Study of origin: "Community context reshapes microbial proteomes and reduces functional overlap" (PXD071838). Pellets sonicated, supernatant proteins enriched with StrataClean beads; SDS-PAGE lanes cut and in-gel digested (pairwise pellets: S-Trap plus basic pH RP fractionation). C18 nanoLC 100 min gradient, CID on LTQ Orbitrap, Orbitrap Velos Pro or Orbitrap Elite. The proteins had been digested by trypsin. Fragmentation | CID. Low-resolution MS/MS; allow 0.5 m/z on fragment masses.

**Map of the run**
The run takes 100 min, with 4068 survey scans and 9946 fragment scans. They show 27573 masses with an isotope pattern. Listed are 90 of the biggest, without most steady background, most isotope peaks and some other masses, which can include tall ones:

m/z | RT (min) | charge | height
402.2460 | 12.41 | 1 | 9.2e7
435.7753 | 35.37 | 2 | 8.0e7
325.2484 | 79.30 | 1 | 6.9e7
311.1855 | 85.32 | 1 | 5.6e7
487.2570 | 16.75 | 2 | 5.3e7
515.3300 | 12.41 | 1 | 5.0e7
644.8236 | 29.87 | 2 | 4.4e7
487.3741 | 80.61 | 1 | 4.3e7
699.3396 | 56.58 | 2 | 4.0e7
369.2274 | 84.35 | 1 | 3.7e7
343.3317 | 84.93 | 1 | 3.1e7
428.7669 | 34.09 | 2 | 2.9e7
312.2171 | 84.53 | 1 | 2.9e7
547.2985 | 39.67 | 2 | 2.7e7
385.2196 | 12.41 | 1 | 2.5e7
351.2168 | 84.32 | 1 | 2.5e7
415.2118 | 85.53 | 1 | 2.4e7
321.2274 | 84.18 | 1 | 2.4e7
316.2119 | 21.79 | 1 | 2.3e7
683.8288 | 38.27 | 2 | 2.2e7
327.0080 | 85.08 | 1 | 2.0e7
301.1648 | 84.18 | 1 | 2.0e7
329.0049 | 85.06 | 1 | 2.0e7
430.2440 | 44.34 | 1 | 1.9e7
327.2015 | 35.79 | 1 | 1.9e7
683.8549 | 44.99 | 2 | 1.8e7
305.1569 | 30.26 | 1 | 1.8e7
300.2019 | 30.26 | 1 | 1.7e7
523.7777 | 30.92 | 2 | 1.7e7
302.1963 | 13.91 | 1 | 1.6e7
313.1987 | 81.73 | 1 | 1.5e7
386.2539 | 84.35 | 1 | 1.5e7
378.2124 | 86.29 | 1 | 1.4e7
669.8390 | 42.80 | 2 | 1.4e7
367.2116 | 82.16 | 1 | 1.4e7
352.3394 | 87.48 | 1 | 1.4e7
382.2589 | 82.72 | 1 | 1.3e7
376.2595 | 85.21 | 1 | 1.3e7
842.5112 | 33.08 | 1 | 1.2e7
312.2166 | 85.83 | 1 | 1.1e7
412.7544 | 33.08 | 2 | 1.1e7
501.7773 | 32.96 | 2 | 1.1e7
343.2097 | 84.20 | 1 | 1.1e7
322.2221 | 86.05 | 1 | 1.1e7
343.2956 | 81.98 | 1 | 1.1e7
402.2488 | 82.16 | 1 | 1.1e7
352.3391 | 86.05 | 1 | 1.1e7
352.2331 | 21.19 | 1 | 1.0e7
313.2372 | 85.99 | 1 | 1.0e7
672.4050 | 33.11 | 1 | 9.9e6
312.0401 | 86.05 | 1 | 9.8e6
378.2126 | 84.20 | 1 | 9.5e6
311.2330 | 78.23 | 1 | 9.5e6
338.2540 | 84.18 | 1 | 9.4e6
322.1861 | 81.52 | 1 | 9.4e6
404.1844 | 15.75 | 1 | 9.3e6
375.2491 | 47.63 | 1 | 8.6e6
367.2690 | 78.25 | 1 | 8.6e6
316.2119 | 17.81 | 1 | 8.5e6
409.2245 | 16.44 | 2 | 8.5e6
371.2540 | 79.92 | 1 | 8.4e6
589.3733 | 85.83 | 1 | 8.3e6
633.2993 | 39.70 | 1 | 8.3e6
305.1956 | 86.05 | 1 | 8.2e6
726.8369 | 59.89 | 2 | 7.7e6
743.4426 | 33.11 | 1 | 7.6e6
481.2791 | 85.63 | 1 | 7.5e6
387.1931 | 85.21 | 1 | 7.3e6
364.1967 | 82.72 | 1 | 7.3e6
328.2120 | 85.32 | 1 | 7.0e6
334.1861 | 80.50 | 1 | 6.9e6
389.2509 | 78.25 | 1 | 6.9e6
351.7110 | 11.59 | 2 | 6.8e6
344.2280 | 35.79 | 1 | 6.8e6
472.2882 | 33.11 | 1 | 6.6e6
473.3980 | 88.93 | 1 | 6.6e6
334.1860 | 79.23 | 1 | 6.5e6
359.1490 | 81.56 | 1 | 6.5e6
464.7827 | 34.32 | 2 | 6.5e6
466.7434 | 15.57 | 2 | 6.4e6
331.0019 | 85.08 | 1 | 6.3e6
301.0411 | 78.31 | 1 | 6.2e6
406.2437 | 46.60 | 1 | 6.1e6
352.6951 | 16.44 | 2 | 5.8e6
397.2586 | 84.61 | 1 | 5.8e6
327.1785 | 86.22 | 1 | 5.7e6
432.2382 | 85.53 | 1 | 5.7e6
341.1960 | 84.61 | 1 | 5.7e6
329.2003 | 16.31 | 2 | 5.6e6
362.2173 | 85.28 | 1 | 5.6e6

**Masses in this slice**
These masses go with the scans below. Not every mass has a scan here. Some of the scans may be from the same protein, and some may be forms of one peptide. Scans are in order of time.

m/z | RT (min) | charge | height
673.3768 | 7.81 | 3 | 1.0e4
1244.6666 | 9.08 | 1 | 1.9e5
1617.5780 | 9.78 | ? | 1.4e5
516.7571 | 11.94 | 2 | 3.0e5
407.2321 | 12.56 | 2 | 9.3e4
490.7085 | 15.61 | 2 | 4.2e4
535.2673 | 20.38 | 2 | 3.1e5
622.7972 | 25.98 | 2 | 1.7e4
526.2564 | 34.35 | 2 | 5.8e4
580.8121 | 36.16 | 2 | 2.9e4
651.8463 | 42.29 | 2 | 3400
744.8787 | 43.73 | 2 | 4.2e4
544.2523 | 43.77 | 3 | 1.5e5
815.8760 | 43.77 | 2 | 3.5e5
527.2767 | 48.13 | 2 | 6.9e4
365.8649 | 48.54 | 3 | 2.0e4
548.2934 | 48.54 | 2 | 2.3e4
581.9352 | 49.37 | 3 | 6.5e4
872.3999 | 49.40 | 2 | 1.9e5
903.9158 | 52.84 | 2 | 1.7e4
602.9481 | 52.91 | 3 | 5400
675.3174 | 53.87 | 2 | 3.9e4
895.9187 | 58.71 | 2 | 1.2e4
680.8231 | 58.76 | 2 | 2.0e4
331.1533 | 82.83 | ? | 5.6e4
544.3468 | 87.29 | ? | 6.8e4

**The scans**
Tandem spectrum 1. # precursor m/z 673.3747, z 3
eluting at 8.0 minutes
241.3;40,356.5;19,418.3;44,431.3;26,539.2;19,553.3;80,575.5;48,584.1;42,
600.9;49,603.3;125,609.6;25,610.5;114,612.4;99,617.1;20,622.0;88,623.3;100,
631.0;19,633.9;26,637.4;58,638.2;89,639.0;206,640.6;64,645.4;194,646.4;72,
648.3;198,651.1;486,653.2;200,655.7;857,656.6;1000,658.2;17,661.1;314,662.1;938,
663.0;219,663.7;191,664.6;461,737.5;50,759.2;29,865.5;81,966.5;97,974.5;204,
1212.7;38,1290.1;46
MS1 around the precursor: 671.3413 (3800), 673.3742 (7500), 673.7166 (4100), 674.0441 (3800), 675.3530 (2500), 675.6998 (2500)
Candidates, best first: no reliable match

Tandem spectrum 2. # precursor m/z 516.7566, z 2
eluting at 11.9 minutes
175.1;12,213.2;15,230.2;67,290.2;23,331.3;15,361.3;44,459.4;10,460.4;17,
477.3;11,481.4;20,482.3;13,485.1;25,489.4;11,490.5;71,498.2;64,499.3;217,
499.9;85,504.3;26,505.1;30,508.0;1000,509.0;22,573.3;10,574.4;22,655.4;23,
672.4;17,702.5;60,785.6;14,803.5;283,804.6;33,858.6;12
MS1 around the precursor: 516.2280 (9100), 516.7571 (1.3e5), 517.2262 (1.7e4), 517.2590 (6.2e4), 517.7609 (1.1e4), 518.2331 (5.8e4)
Candidates, best first:
- TQTQNVADR | 99%
Ion assignments: p-H2O^2 (508.0) | y_7 (803.5) | b_2 (230.2) | y_6 (702.5) | y_3 (361.3) | y_7+i (804.6) | b_6-NH3 (655.4) | y_2 (290.2) | y_5 (574.4) | b_6 (672.4) | b_3 (331.3)

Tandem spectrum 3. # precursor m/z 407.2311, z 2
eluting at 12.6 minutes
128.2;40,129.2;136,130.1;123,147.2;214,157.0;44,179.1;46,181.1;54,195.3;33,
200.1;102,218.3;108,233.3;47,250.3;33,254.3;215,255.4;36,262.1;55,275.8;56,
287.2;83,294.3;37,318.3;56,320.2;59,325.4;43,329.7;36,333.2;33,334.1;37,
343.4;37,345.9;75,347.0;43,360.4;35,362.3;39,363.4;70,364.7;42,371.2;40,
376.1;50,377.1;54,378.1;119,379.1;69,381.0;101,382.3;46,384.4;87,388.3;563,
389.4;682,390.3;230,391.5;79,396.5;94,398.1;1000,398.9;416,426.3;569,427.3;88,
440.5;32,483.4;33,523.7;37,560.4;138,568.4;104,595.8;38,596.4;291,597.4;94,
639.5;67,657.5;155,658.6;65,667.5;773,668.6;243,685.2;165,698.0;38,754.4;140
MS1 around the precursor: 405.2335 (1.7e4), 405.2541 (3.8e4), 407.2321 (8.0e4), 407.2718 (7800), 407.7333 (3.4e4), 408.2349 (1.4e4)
Candidates, best first:
- RPGDGIAK | 98%
Ion assignments: p-H2O^2 (398.1) | b_7 (667.5) | b_4 (426.3) | y_4 (388.3) | b_6 (596.4) | b_7+i (668.6) | b_2 (254.3) | y_1 (147.2) | y_7 (657.5) | y_6 (560.4) | a_1 or y_1-H2O (129.2) | y_2 (218.3) | a_6 (568.4) | b_6+i (597.4) | b_4+i (427.3) | y_7+i (658.6) | b_3-NH3 (294.3) | b_5 (483.4)

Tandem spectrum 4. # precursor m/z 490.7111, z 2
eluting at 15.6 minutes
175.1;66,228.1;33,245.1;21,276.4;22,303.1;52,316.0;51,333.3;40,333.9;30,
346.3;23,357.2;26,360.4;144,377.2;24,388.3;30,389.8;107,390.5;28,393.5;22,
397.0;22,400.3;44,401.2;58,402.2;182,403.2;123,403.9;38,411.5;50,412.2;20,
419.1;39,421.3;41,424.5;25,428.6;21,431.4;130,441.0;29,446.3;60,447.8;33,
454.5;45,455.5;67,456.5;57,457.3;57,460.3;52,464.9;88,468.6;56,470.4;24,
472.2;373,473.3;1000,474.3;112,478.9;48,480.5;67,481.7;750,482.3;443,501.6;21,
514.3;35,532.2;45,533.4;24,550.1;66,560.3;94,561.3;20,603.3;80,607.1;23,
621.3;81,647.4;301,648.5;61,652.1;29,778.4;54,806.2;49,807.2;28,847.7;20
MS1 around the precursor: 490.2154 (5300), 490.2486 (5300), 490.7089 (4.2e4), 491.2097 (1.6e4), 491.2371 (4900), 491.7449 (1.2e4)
Candidates, best first:
- DSMSEAGQR | 99%
Ion assignments: p-H2O^2 (481.7) | y_6 (647.4) | y_3 (360.4) | y_4 (431.4) | y_7^2 (389.8) | y_5 (560.3) | b_6 (621.3) | b_6-H2O (603.3) | b_5 (550.1) | y_6+i (648.5) | y_2 (303.1) | b_8 (806.2) | b_5-H2O (532.2) | b_4 (421.3) | b_8+i (807.2) | y_5+i (561.3)

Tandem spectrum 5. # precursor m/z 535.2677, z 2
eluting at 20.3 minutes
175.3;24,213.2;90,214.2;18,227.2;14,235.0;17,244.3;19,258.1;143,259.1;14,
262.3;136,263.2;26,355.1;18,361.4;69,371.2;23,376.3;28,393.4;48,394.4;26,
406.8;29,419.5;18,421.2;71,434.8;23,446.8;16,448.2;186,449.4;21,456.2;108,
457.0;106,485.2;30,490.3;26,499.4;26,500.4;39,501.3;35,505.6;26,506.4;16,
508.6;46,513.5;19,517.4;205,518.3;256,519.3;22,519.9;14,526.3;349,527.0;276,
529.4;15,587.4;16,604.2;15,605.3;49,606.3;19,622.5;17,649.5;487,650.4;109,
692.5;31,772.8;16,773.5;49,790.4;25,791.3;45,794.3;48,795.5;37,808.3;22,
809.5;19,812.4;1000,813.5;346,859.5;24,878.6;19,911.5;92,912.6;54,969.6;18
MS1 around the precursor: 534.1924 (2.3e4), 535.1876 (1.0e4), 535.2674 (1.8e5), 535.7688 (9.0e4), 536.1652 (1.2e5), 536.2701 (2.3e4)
Candidates, best first:
- TGVYNSSVSR | 99%
Ion assignments: y_7 (812.4) | y_6 (649.5) | p-H2O^2 (526.3) | y_7+i (813.5) | y_5-NH3 or b_5-NH3 (518.3) | y_5-H2O or b_5-H2O (517.4) | y_4 (448.2) | b_3 (258.1) | y_2 (262.3) | y_6+i (650.4) | y_8^2 (456.2) | y_8 (911.5) | b_4 (421.2) | y_8+i (912.6) | b_6-NH3 (605.3) | y_7^2 (406.8) | b_8-H2O (790.4) | y_1 (175.3) | b_8 (808.3) | y_4+i (449.4) | b_6-NH3+i (606.3)

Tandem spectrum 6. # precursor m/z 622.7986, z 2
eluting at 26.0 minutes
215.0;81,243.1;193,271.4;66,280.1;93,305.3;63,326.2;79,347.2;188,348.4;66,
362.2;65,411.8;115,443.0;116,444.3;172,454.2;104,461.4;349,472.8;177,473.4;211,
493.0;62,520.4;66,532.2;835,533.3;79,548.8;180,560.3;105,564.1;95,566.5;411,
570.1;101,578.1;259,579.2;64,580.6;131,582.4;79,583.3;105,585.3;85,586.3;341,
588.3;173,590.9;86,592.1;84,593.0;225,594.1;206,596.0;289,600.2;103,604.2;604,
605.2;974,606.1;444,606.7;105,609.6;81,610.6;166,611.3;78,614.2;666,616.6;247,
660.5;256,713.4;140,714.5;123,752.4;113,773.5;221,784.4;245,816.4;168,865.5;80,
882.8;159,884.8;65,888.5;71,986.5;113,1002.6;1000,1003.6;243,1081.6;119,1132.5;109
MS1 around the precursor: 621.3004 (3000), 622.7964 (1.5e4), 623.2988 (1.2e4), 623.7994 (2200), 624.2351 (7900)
Candidates, best first:
- IEGGDLQANGDR | 99%
Ion assignments: y_10 (1002.6) | y_5 (532.2) | p-H2O^2 (614.2) | y_11^2 (566.5) | y_4 (461.4) | y_6 (660.5) | b_8 (784.4) | y_10+i (1003.6) | y_7 (773.5) | y_9^2 (473.4) | b_2 (243.1) | y_3 (347.2) | a_5 or y_4-NH3 (444.3) | b_7 (713.4) | b_5-H2O (454.2) | b_6 (585.3) | a_2 (215.0) | y_5+i (533.3) | y_8 (888.5) | y_10-H2O^2 (493.0)

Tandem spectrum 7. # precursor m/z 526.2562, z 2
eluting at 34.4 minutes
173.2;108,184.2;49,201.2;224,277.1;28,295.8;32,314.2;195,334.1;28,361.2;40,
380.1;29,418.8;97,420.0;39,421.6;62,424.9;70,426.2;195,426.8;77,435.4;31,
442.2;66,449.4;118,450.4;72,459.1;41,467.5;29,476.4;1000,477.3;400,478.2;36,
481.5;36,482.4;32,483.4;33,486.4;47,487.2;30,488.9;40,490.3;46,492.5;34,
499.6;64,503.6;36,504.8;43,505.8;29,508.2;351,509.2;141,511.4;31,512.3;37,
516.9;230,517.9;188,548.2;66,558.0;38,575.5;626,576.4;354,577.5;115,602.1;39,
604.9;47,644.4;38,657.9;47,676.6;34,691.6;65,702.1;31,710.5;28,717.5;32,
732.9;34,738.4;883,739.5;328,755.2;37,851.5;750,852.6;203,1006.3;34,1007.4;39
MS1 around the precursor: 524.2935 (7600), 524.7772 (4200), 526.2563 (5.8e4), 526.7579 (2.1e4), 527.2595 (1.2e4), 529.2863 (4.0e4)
Candidates, best first: no confident match

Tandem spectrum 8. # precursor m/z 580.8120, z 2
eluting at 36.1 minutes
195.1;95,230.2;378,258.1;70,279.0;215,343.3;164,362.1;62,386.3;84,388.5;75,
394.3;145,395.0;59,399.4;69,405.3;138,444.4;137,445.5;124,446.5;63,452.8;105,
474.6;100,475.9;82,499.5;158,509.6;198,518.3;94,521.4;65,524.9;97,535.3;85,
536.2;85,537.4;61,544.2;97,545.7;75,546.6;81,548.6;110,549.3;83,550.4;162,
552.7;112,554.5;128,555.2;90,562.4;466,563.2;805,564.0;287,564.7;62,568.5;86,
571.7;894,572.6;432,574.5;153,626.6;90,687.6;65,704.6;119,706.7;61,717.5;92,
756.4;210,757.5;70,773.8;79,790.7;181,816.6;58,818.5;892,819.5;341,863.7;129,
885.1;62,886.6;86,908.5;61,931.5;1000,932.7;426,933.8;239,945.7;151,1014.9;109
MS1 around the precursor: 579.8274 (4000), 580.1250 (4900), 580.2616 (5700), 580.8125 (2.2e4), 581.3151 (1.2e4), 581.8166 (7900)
Candidates, best first:
- TQITQALEEK | 99%
Ion assignments: y_8 (931.5) | p-H2O^2 (571.7) | y_7 (818.5) | y_8+i (932.7) | b_2 (230.2) | y_7+i (819.5) | b_7 (756.4) | b_3 (343.3) | y_3 (405.3) | b_4 (444.4) | y_4 (518.3) | y_6 (717.5) | b_7+i (757.5) | y_9-H2O^2 (521.4)

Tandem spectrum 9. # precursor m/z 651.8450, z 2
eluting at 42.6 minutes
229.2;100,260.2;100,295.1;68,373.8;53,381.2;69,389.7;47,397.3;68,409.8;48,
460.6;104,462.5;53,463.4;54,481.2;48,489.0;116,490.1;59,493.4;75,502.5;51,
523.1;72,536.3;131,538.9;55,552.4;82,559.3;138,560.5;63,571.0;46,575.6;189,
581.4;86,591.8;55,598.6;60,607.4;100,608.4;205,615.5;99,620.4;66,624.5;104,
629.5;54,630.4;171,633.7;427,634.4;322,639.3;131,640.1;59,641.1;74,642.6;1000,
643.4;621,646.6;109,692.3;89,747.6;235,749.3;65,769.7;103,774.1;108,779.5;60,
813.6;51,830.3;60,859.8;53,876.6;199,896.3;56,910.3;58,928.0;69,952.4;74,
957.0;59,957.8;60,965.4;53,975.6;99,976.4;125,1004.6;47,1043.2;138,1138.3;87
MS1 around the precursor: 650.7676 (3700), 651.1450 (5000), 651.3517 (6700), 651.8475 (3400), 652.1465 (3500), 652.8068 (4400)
Candidates, best first: unknown

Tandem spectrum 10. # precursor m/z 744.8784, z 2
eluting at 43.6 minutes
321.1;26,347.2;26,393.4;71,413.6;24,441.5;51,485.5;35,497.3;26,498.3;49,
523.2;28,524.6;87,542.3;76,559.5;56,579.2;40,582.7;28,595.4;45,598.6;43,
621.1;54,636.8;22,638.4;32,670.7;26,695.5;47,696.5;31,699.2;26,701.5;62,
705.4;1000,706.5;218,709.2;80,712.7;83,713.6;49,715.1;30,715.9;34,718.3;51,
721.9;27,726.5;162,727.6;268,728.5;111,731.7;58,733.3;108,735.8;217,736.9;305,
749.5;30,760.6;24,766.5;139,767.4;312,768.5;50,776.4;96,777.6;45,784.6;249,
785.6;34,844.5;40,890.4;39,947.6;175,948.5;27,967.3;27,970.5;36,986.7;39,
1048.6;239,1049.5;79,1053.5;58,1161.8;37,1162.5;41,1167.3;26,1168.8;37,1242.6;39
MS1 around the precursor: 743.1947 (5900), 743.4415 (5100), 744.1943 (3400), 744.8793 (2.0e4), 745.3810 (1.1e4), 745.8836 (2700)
Candidates, best first:
- LTLITGNAPGNDM[Oxidation]R | 98%
Ion assignments: y_6 (705.4) | b_8-NH3 (767.4) | b_8 (784.6) | y_10 (1048.6) | y_6+i (706.5) | p-H2O^2 (735.8) | y_9 (947.6) | b_8-H2O (766.5) | y_7 (776.4) | b_5-H2O or y_10^2 (524.6) | y_10+i (1049.5) | b_5 (542.3) | b_4 (441.5) | b_8-NH3+i (768.5) | b_7-H2O (695.5) | y_7+i (777.6) | y_8 (890.4) | b_8+i (785.6) | y_9+i (948.5)

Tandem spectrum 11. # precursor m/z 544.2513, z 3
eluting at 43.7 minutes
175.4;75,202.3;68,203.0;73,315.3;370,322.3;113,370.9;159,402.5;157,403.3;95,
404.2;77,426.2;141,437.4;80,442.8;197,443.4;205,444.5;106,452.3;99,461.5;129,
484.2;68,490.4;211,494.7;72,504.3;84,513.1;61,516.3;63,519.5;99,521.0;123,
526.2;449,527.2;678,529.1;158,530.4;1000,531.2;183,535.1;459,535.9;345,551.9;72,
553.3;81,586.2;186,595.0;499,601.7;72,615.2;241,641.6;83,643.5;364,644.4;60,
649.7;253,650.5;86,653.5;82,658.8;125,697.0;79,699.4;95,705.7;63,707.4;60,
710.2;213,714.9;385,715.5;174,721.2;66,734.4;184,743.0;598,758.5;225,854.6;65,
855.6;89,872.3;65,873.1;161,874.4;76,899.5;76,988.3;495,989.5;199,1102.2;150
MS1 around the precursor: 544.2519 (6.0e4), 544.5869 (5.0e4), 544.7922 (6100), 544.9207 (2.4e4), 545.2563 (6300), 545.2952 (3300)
Candidates, best first:
- AMAESYGYDISQPAK | 99%
Ion assignments: y_5 (530.4) | b_14^2 (743.0) | b_11^2 (595.0) | b_9 (988.3) | y_13^2 (714.9) | y_3 (315.3) | y_6 (643.5) | y_11^2 (615.2) | y_7 (758.5) | b_7 (710.2) | b_5 (490.4) | y_4 (443.4) | b_9+i (989.5) | y_5+i (531.2) | y_7-H2O^2 (370.9) | y_4-NH3 (426.2) | y_8^2 (461.5) | b_12^2 (658.8) | y_6^2 (322.3) | y_8-H2O^2 (452.3) | b_6 (653.5) | b_8^2 (437.4) | b_2 (203.0) | b_9^2 (494.7) | b_13^2 (707.4) | y_6+i (644.4)

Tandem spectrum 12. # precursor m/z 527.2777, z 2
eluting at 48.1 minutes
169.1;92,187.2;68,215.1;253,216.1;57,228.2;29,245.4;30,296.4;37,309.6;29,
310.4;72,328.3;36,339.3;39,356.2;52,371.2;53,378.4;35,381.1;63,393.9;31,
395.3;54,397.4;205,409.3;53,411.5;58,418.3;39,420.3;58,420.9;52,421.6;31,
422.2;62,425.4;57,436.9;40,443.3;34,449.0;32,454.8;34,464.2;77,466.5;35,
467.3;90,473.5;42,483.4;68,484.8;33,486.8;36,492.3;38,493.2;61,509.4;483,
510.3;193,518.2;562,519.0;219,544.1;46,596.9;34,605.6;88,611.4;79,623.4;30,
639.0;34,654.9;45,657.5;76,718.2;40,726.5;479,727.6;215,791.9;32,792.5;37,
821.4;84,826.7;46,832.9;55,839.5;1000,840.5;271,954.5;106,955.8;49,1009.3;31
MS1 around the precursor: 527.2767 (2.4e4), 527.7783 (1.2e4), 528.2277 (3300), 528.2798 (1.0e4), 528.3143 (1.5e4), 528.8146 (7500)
Candidates, best first:
- VDIDTLSYK | 99%
Ion assignments: y_7 (839.5) | p-H2O^2 (518.2) | y_6 (726.5) | y_7+i (840.5) | b_2 (215.1) | y_6+i (727.6) | y_3 (397.4) | y_8 (954.5) | y_7-H2O (821.4) | y_5 (611.4) | b_6 (657.5) | a_2 (187.2) | b_4-H2O (425.4) | y_4-H2O (492.3) | b_3 (328.3) | b_4 (443.3)

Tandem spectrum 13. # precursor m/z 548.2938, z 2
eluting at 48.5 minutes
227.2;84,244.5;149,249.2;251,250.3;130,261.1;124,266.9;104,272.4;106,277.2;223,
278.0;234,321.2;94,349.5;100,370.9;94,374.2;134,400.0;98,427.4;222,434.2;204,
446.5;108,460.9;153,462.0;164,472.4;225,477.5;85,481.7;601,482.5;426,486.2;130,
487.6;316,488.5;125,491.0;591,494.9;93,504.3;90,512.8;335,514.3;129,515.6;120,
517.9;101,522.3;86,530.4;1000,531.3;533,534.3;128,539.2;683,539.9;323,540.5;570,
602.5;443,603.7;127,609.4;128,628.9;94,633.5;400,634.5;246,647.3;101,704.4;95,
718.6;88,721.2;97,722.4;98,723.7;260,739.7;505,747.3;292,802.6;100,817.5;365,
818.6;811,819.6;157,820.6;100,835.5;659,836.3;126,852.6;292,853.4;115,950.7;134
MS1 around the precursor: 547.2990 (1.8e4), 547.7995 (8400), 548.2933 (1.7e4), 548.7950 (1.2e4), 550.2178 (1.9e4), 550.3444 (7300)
Candidates, best first:
- DQLHDLLNK | 99%
Ion assignments: p-H2O^2 (539.2) | b_7 (835.5) | y_8^2 (491.0) | y_6 (739.7) | y_5 (602.5) | b_7-H2O (817.5) | y_4 (487.6) | y_7 (852.6) | y_4^2 (244.5) | y_3 (374.2) | b_5 (609.4) | y_5+i (603.7) | y_4+i (488.5) | b_6 (722.4) | b_6-H2O (704.4) | b_2-NH3 (227.2)

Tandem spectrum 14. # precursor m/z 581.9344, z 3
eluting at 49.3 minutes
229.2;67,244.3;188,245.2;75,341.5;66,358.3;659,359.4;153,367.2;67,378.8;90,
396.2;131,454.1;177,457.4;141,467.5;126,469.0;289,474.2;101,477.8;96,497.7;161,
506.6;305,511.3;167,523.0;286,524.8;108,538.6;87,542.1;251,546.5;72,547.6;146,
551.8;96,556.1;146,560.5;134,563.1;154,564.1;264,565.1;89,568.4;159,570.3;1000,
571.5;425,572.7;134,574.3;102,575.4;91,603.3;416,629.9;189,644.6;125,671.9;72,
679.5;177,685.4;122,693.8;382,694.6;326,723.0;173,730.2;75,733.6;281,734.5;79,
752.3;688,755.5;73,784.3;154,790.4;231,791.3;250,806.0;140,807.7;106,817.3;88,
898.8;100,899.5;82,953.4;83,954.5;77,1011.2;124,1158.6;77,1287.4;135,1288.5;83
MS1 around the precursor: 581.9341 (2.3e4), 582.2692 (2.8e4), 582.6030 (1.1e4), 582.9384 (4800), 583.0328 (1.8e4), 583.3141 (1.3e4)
Candidates, best first:
- MAEEAASTYGFEVNPK | 99%
Ion assignments: y_3 (358.3) | b_6 (603.3) | b_13^2 (693.8) | b_10^2 (506.6) | y_6 (733.6) | b_8 (791.3) | y_7 (790.4) | y_2 (244.3) | y_5-H2O (568.4) | y_3+i (359.4) | y_4 (457.4) | b_12 (1287.4) | b_8^2 (396.2) | b_12^2 (644.6) | y_8 (953.4) | b_12+i (1288.5) | y_6+i (734.5) | b_11 (1158.6) | y_4^2 (229.2) | y_6^2 (367.2)

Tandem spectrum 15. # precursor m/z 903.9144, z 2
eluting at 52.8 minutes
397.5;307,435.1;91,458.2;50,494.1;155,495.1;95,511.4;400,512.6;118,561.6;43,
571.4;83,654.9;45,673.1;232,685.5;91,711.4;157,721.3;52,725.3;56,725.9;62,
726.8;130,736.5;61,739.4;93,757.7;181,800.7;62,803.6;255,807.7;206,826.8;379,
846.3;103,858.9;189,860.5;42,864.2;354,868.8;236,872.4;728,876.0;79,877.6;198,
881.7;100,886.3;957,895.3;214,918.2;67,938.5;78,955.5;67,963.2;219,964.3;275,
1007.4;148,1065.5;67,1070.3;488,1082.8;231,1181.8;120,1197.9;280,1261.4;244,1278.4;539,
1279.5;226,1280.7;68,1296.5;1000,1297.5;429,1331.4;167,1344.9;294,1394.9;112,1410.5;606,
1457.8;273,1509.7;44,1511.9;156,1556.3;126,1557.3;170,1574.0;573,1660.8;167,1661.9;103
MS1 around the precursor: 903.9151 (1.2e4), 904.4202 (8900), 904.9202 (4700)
Candidates, best first:
- DSFLM[Oxidation]QNETTINYSK | 99%
Ion assignments: b_13 (1574.0) | y_4 (511.4) | y_7 (826.8) | y_3 (397.5) | y_11 (1344.9) | y_10 (1197.9) | y_12 (1457.8) | y_11^2 (673.1) | b_9 (1082.8) | p-H2O^2 (895.3) | b_14 (1660.8) | y_4+i (512.6) | b_14+i (1661.9) | y_8 (955.5) | b_9-NH3 (1065.5)

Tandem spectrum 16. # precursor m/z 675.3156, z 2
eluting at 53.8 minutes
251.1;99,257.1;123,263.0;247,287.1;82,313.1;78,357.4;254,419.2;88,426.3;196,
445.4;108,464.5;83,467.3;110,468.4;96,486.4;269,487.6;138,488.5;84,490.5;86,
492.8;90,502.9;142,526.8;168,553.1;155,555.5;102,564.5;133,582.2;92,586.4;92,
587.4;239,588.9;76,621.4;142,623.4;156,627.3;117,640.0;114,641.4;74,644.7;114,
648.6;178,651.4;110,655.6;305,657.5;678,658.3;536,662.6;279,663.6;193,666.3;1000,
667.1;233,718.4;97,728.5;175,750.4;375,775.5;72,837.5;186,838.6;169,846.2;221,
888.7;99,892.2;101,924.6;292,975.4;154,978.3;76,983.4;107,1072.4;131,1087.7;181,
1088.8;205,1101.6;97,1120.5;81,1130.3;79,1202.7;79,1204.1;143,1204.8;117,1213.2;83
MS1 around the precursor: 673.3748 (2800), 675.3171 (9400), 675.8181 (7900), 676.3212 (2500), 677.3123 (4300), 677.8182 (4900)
Candidates, best first:
- FDYSSYTEPIK | 99%
Ion assignments: p-H2O^2 (666.3) | y_6 (750.4) | y_8 (924.6) | y_4 (486.4) | y_3 (357.4) | y_5 (587.4) | b_3 (426.3) | y_7 (837.5) | y_9 (1087.7) | b_8-H2O (975.4) | b_9-H2O (1072.4) | y_10 (1202.7)

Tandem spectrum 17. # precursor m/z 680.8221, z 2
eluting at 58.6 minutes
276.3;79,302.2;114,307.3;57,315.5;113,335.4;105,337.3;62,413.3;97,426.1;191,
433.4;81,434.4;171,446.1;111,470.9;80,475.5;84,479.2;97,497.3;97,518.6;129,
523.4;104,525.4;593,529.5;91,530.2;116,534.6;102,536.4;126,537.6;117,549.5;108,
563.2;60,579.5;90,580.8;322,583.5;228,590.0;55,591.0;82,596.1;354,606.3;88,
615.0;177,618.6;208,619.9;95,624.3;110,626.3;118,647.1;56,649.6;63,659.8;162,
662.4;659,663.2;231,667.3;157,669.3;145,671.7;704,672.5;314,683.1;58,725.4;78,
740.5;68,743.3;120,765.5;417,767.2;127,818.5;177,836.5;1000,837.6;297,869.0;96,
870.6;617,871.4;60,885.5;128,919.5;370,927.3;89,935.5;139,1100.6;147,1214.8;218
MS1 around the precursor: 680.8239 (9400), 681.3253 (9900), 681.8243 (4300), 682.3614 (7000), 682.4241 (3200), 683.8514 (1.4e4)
Candidates, best first:
- [Gln->pyro-Glu]-QGGEAVAFDQIDK | 90%
Ion assignments: y_7 (836.5) | p-H2O^2 (671.7) | b_6 (525.4) | y_6 (765.5) | y_7+i (837.6) | b_12 (1214.8) | y_5 (618.6) | b_5 (426.1) | y_7-H2O (818.5) | y_8 (935.5) | b_8 (743.3) | b_8-H2O (725.4) | b_4-H2O (337.3)

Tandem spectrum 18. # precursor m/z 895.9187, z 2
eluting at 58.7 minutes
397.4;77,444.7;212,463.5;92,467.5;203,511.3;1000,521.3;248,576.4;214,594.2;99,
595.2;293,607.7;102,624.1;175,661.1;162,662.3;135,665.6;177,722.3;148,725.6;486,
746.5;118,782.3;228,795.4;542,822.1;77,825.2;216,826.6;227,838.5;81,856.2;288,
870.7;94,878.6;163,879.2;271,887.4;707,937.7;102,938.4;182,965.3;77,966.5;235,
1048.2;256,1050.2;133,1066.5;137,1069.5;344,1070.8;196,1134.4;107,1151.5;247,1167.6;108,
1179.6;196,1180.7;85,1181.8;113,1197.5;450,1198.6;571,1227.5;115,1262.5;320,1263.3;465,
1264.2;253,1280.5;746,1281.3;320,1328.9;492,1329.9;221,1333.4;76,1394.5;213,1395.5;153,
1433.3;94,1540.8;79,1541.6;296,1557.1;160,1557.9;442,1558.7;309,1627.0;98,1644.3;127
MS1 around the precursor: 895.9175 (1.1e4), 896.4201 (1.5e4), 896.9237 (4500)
Against scan 15, the neutral mass is about 15.99 Da lighter. Shared peaks include that scan's y_3, y_4, y_7 and y_10. Moved by the same mass: scan 15's b_9 to 1066.5, b_13 to 1557.9, y_11 to 1328.9.
Candidates, best first:
- DSFLMQNETTINYSK | 99%
Ion assignments: y_4 (511.3) | b_11 (1280.5) | p-H2O^2 (887.4) | y_11 (1328.9) | y_6 (725.6) | y_10 (1197.5) | b_13 (1557.9) | y_9 (1069.5) | b_11+i (1281.3) | y_7 (826.6) | y_11+i (1329.9) | b_5-H2O (576.4) | b_6 (722.3) | b_9 (1066.5) | b_10 (1167.6) | b_5 (594.2) | b_14-H2O (1627.0) | b_4 (463.5) | y_14^2 (838.5) | b_13-NH3 (1540.8) | b_8 (965.3) | y_3 (397.4)

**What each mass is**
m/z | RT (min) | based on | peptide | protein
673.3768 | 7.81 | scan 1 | not assigned | -
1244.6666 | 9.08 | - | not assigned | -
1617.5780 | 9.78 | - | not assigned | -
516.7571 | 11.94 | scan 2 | TQTQNVADR | Uncharacterized protein (A0A1M6GQI3)
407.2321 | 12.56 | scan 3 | RPGDGIAK | Uncharacterized protein (A0A1M6GQI3)
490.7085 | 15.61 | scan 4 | DSMSEAGQR | Uncharacterized protein (A0A1M6GQI3)
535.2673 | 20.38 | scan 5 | TGVYNSSVSR | Uncharacterized protein (A0A1M6GQI3)
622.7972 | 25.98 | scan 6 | IEGGDLQANGDR | Phosphomannomutase (A0A1M5ZWF3)
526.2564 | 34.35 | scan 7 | not assigned | -
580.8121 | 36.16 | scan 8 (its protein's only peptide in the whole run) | TQITQALEEK | threonine ammonia-lyase (A0A1M5TAJ0) (rests on one peptide)
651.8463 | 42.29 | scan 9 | not assigned | -
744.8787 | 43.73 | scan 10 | LTLITGNAPGNDM[Oxidation]R | valS
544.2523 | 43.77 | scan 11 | AMAESYGYDISQPAK | Formate acetyltransferase (A0A1M5ZWD1)
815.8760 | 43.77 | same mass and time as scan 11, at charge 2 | AMAESYGYDISQPAK | Formate acetyltransferase (A0A1M5ZWD1)
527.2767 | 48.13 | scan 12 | VDIDTLSYK | Molecular chaperone HtpG (A0A1M5YH52)
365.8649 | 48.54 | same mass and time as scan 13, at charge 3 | DQLHDLLNK | Uncharacterized protein (A0A1M6GQI3)
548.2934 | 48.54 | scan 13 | DQLHDLLNK | Uncharacterized protein (A0A1M6GQI3)
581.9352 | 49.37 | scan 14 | MAEEAASTYGFEVNPK | Formate acetyltransferase (A0A1M5ZWD1)
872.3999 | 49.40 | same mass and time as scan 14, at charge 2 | MAEEAASTYGFEVNPK | Formate acetyltransferase (A0A1M5ZWD1)
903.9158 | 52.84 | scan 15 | DSFLM[Oxidation]QNETTINYSK | Uncharacterized protein (A0A1M6GQI3)
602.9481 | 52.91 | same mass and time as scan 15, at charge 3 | DSFLM[Oxidation]QNETTINYSK | Uncharacterized protein (A0A1M6GQI3)
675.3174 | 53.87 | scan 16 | FDYSSYTEPIK | Uncharacterized protein (A0A1M6GQI3)
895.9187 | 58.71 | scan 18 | DSFLMQNETTINYSK | Uncharacterized protein (A0A1M6GQI3)
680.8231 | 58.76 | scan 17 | [Gln->pyro-Glu]-QGGEAVAFDQIDK | tuf
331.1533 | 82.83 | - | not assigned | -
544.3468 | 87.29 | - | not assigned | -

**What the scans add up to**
- Scans 2, 3, 4, 5, 13, 15, 16 and 18: 7 peptides of Uncharacterized protein (SAMN02745229_04124, A0A1M6GQI3, Butyrivibrio fibrisolvens). These scans cover residues 55-63, 130-138, 163-192, 363-370 and 1042-1056 of its 1223 residues.
- Scans 11 and 14: 2 peptides of Formate acetyltransferase (SAMN02745229_02783, A0A1M5ZWD1, Butyrivibrio fibrisolvens). These scans cover residues 124-139 and 238-252 of its 764 residues.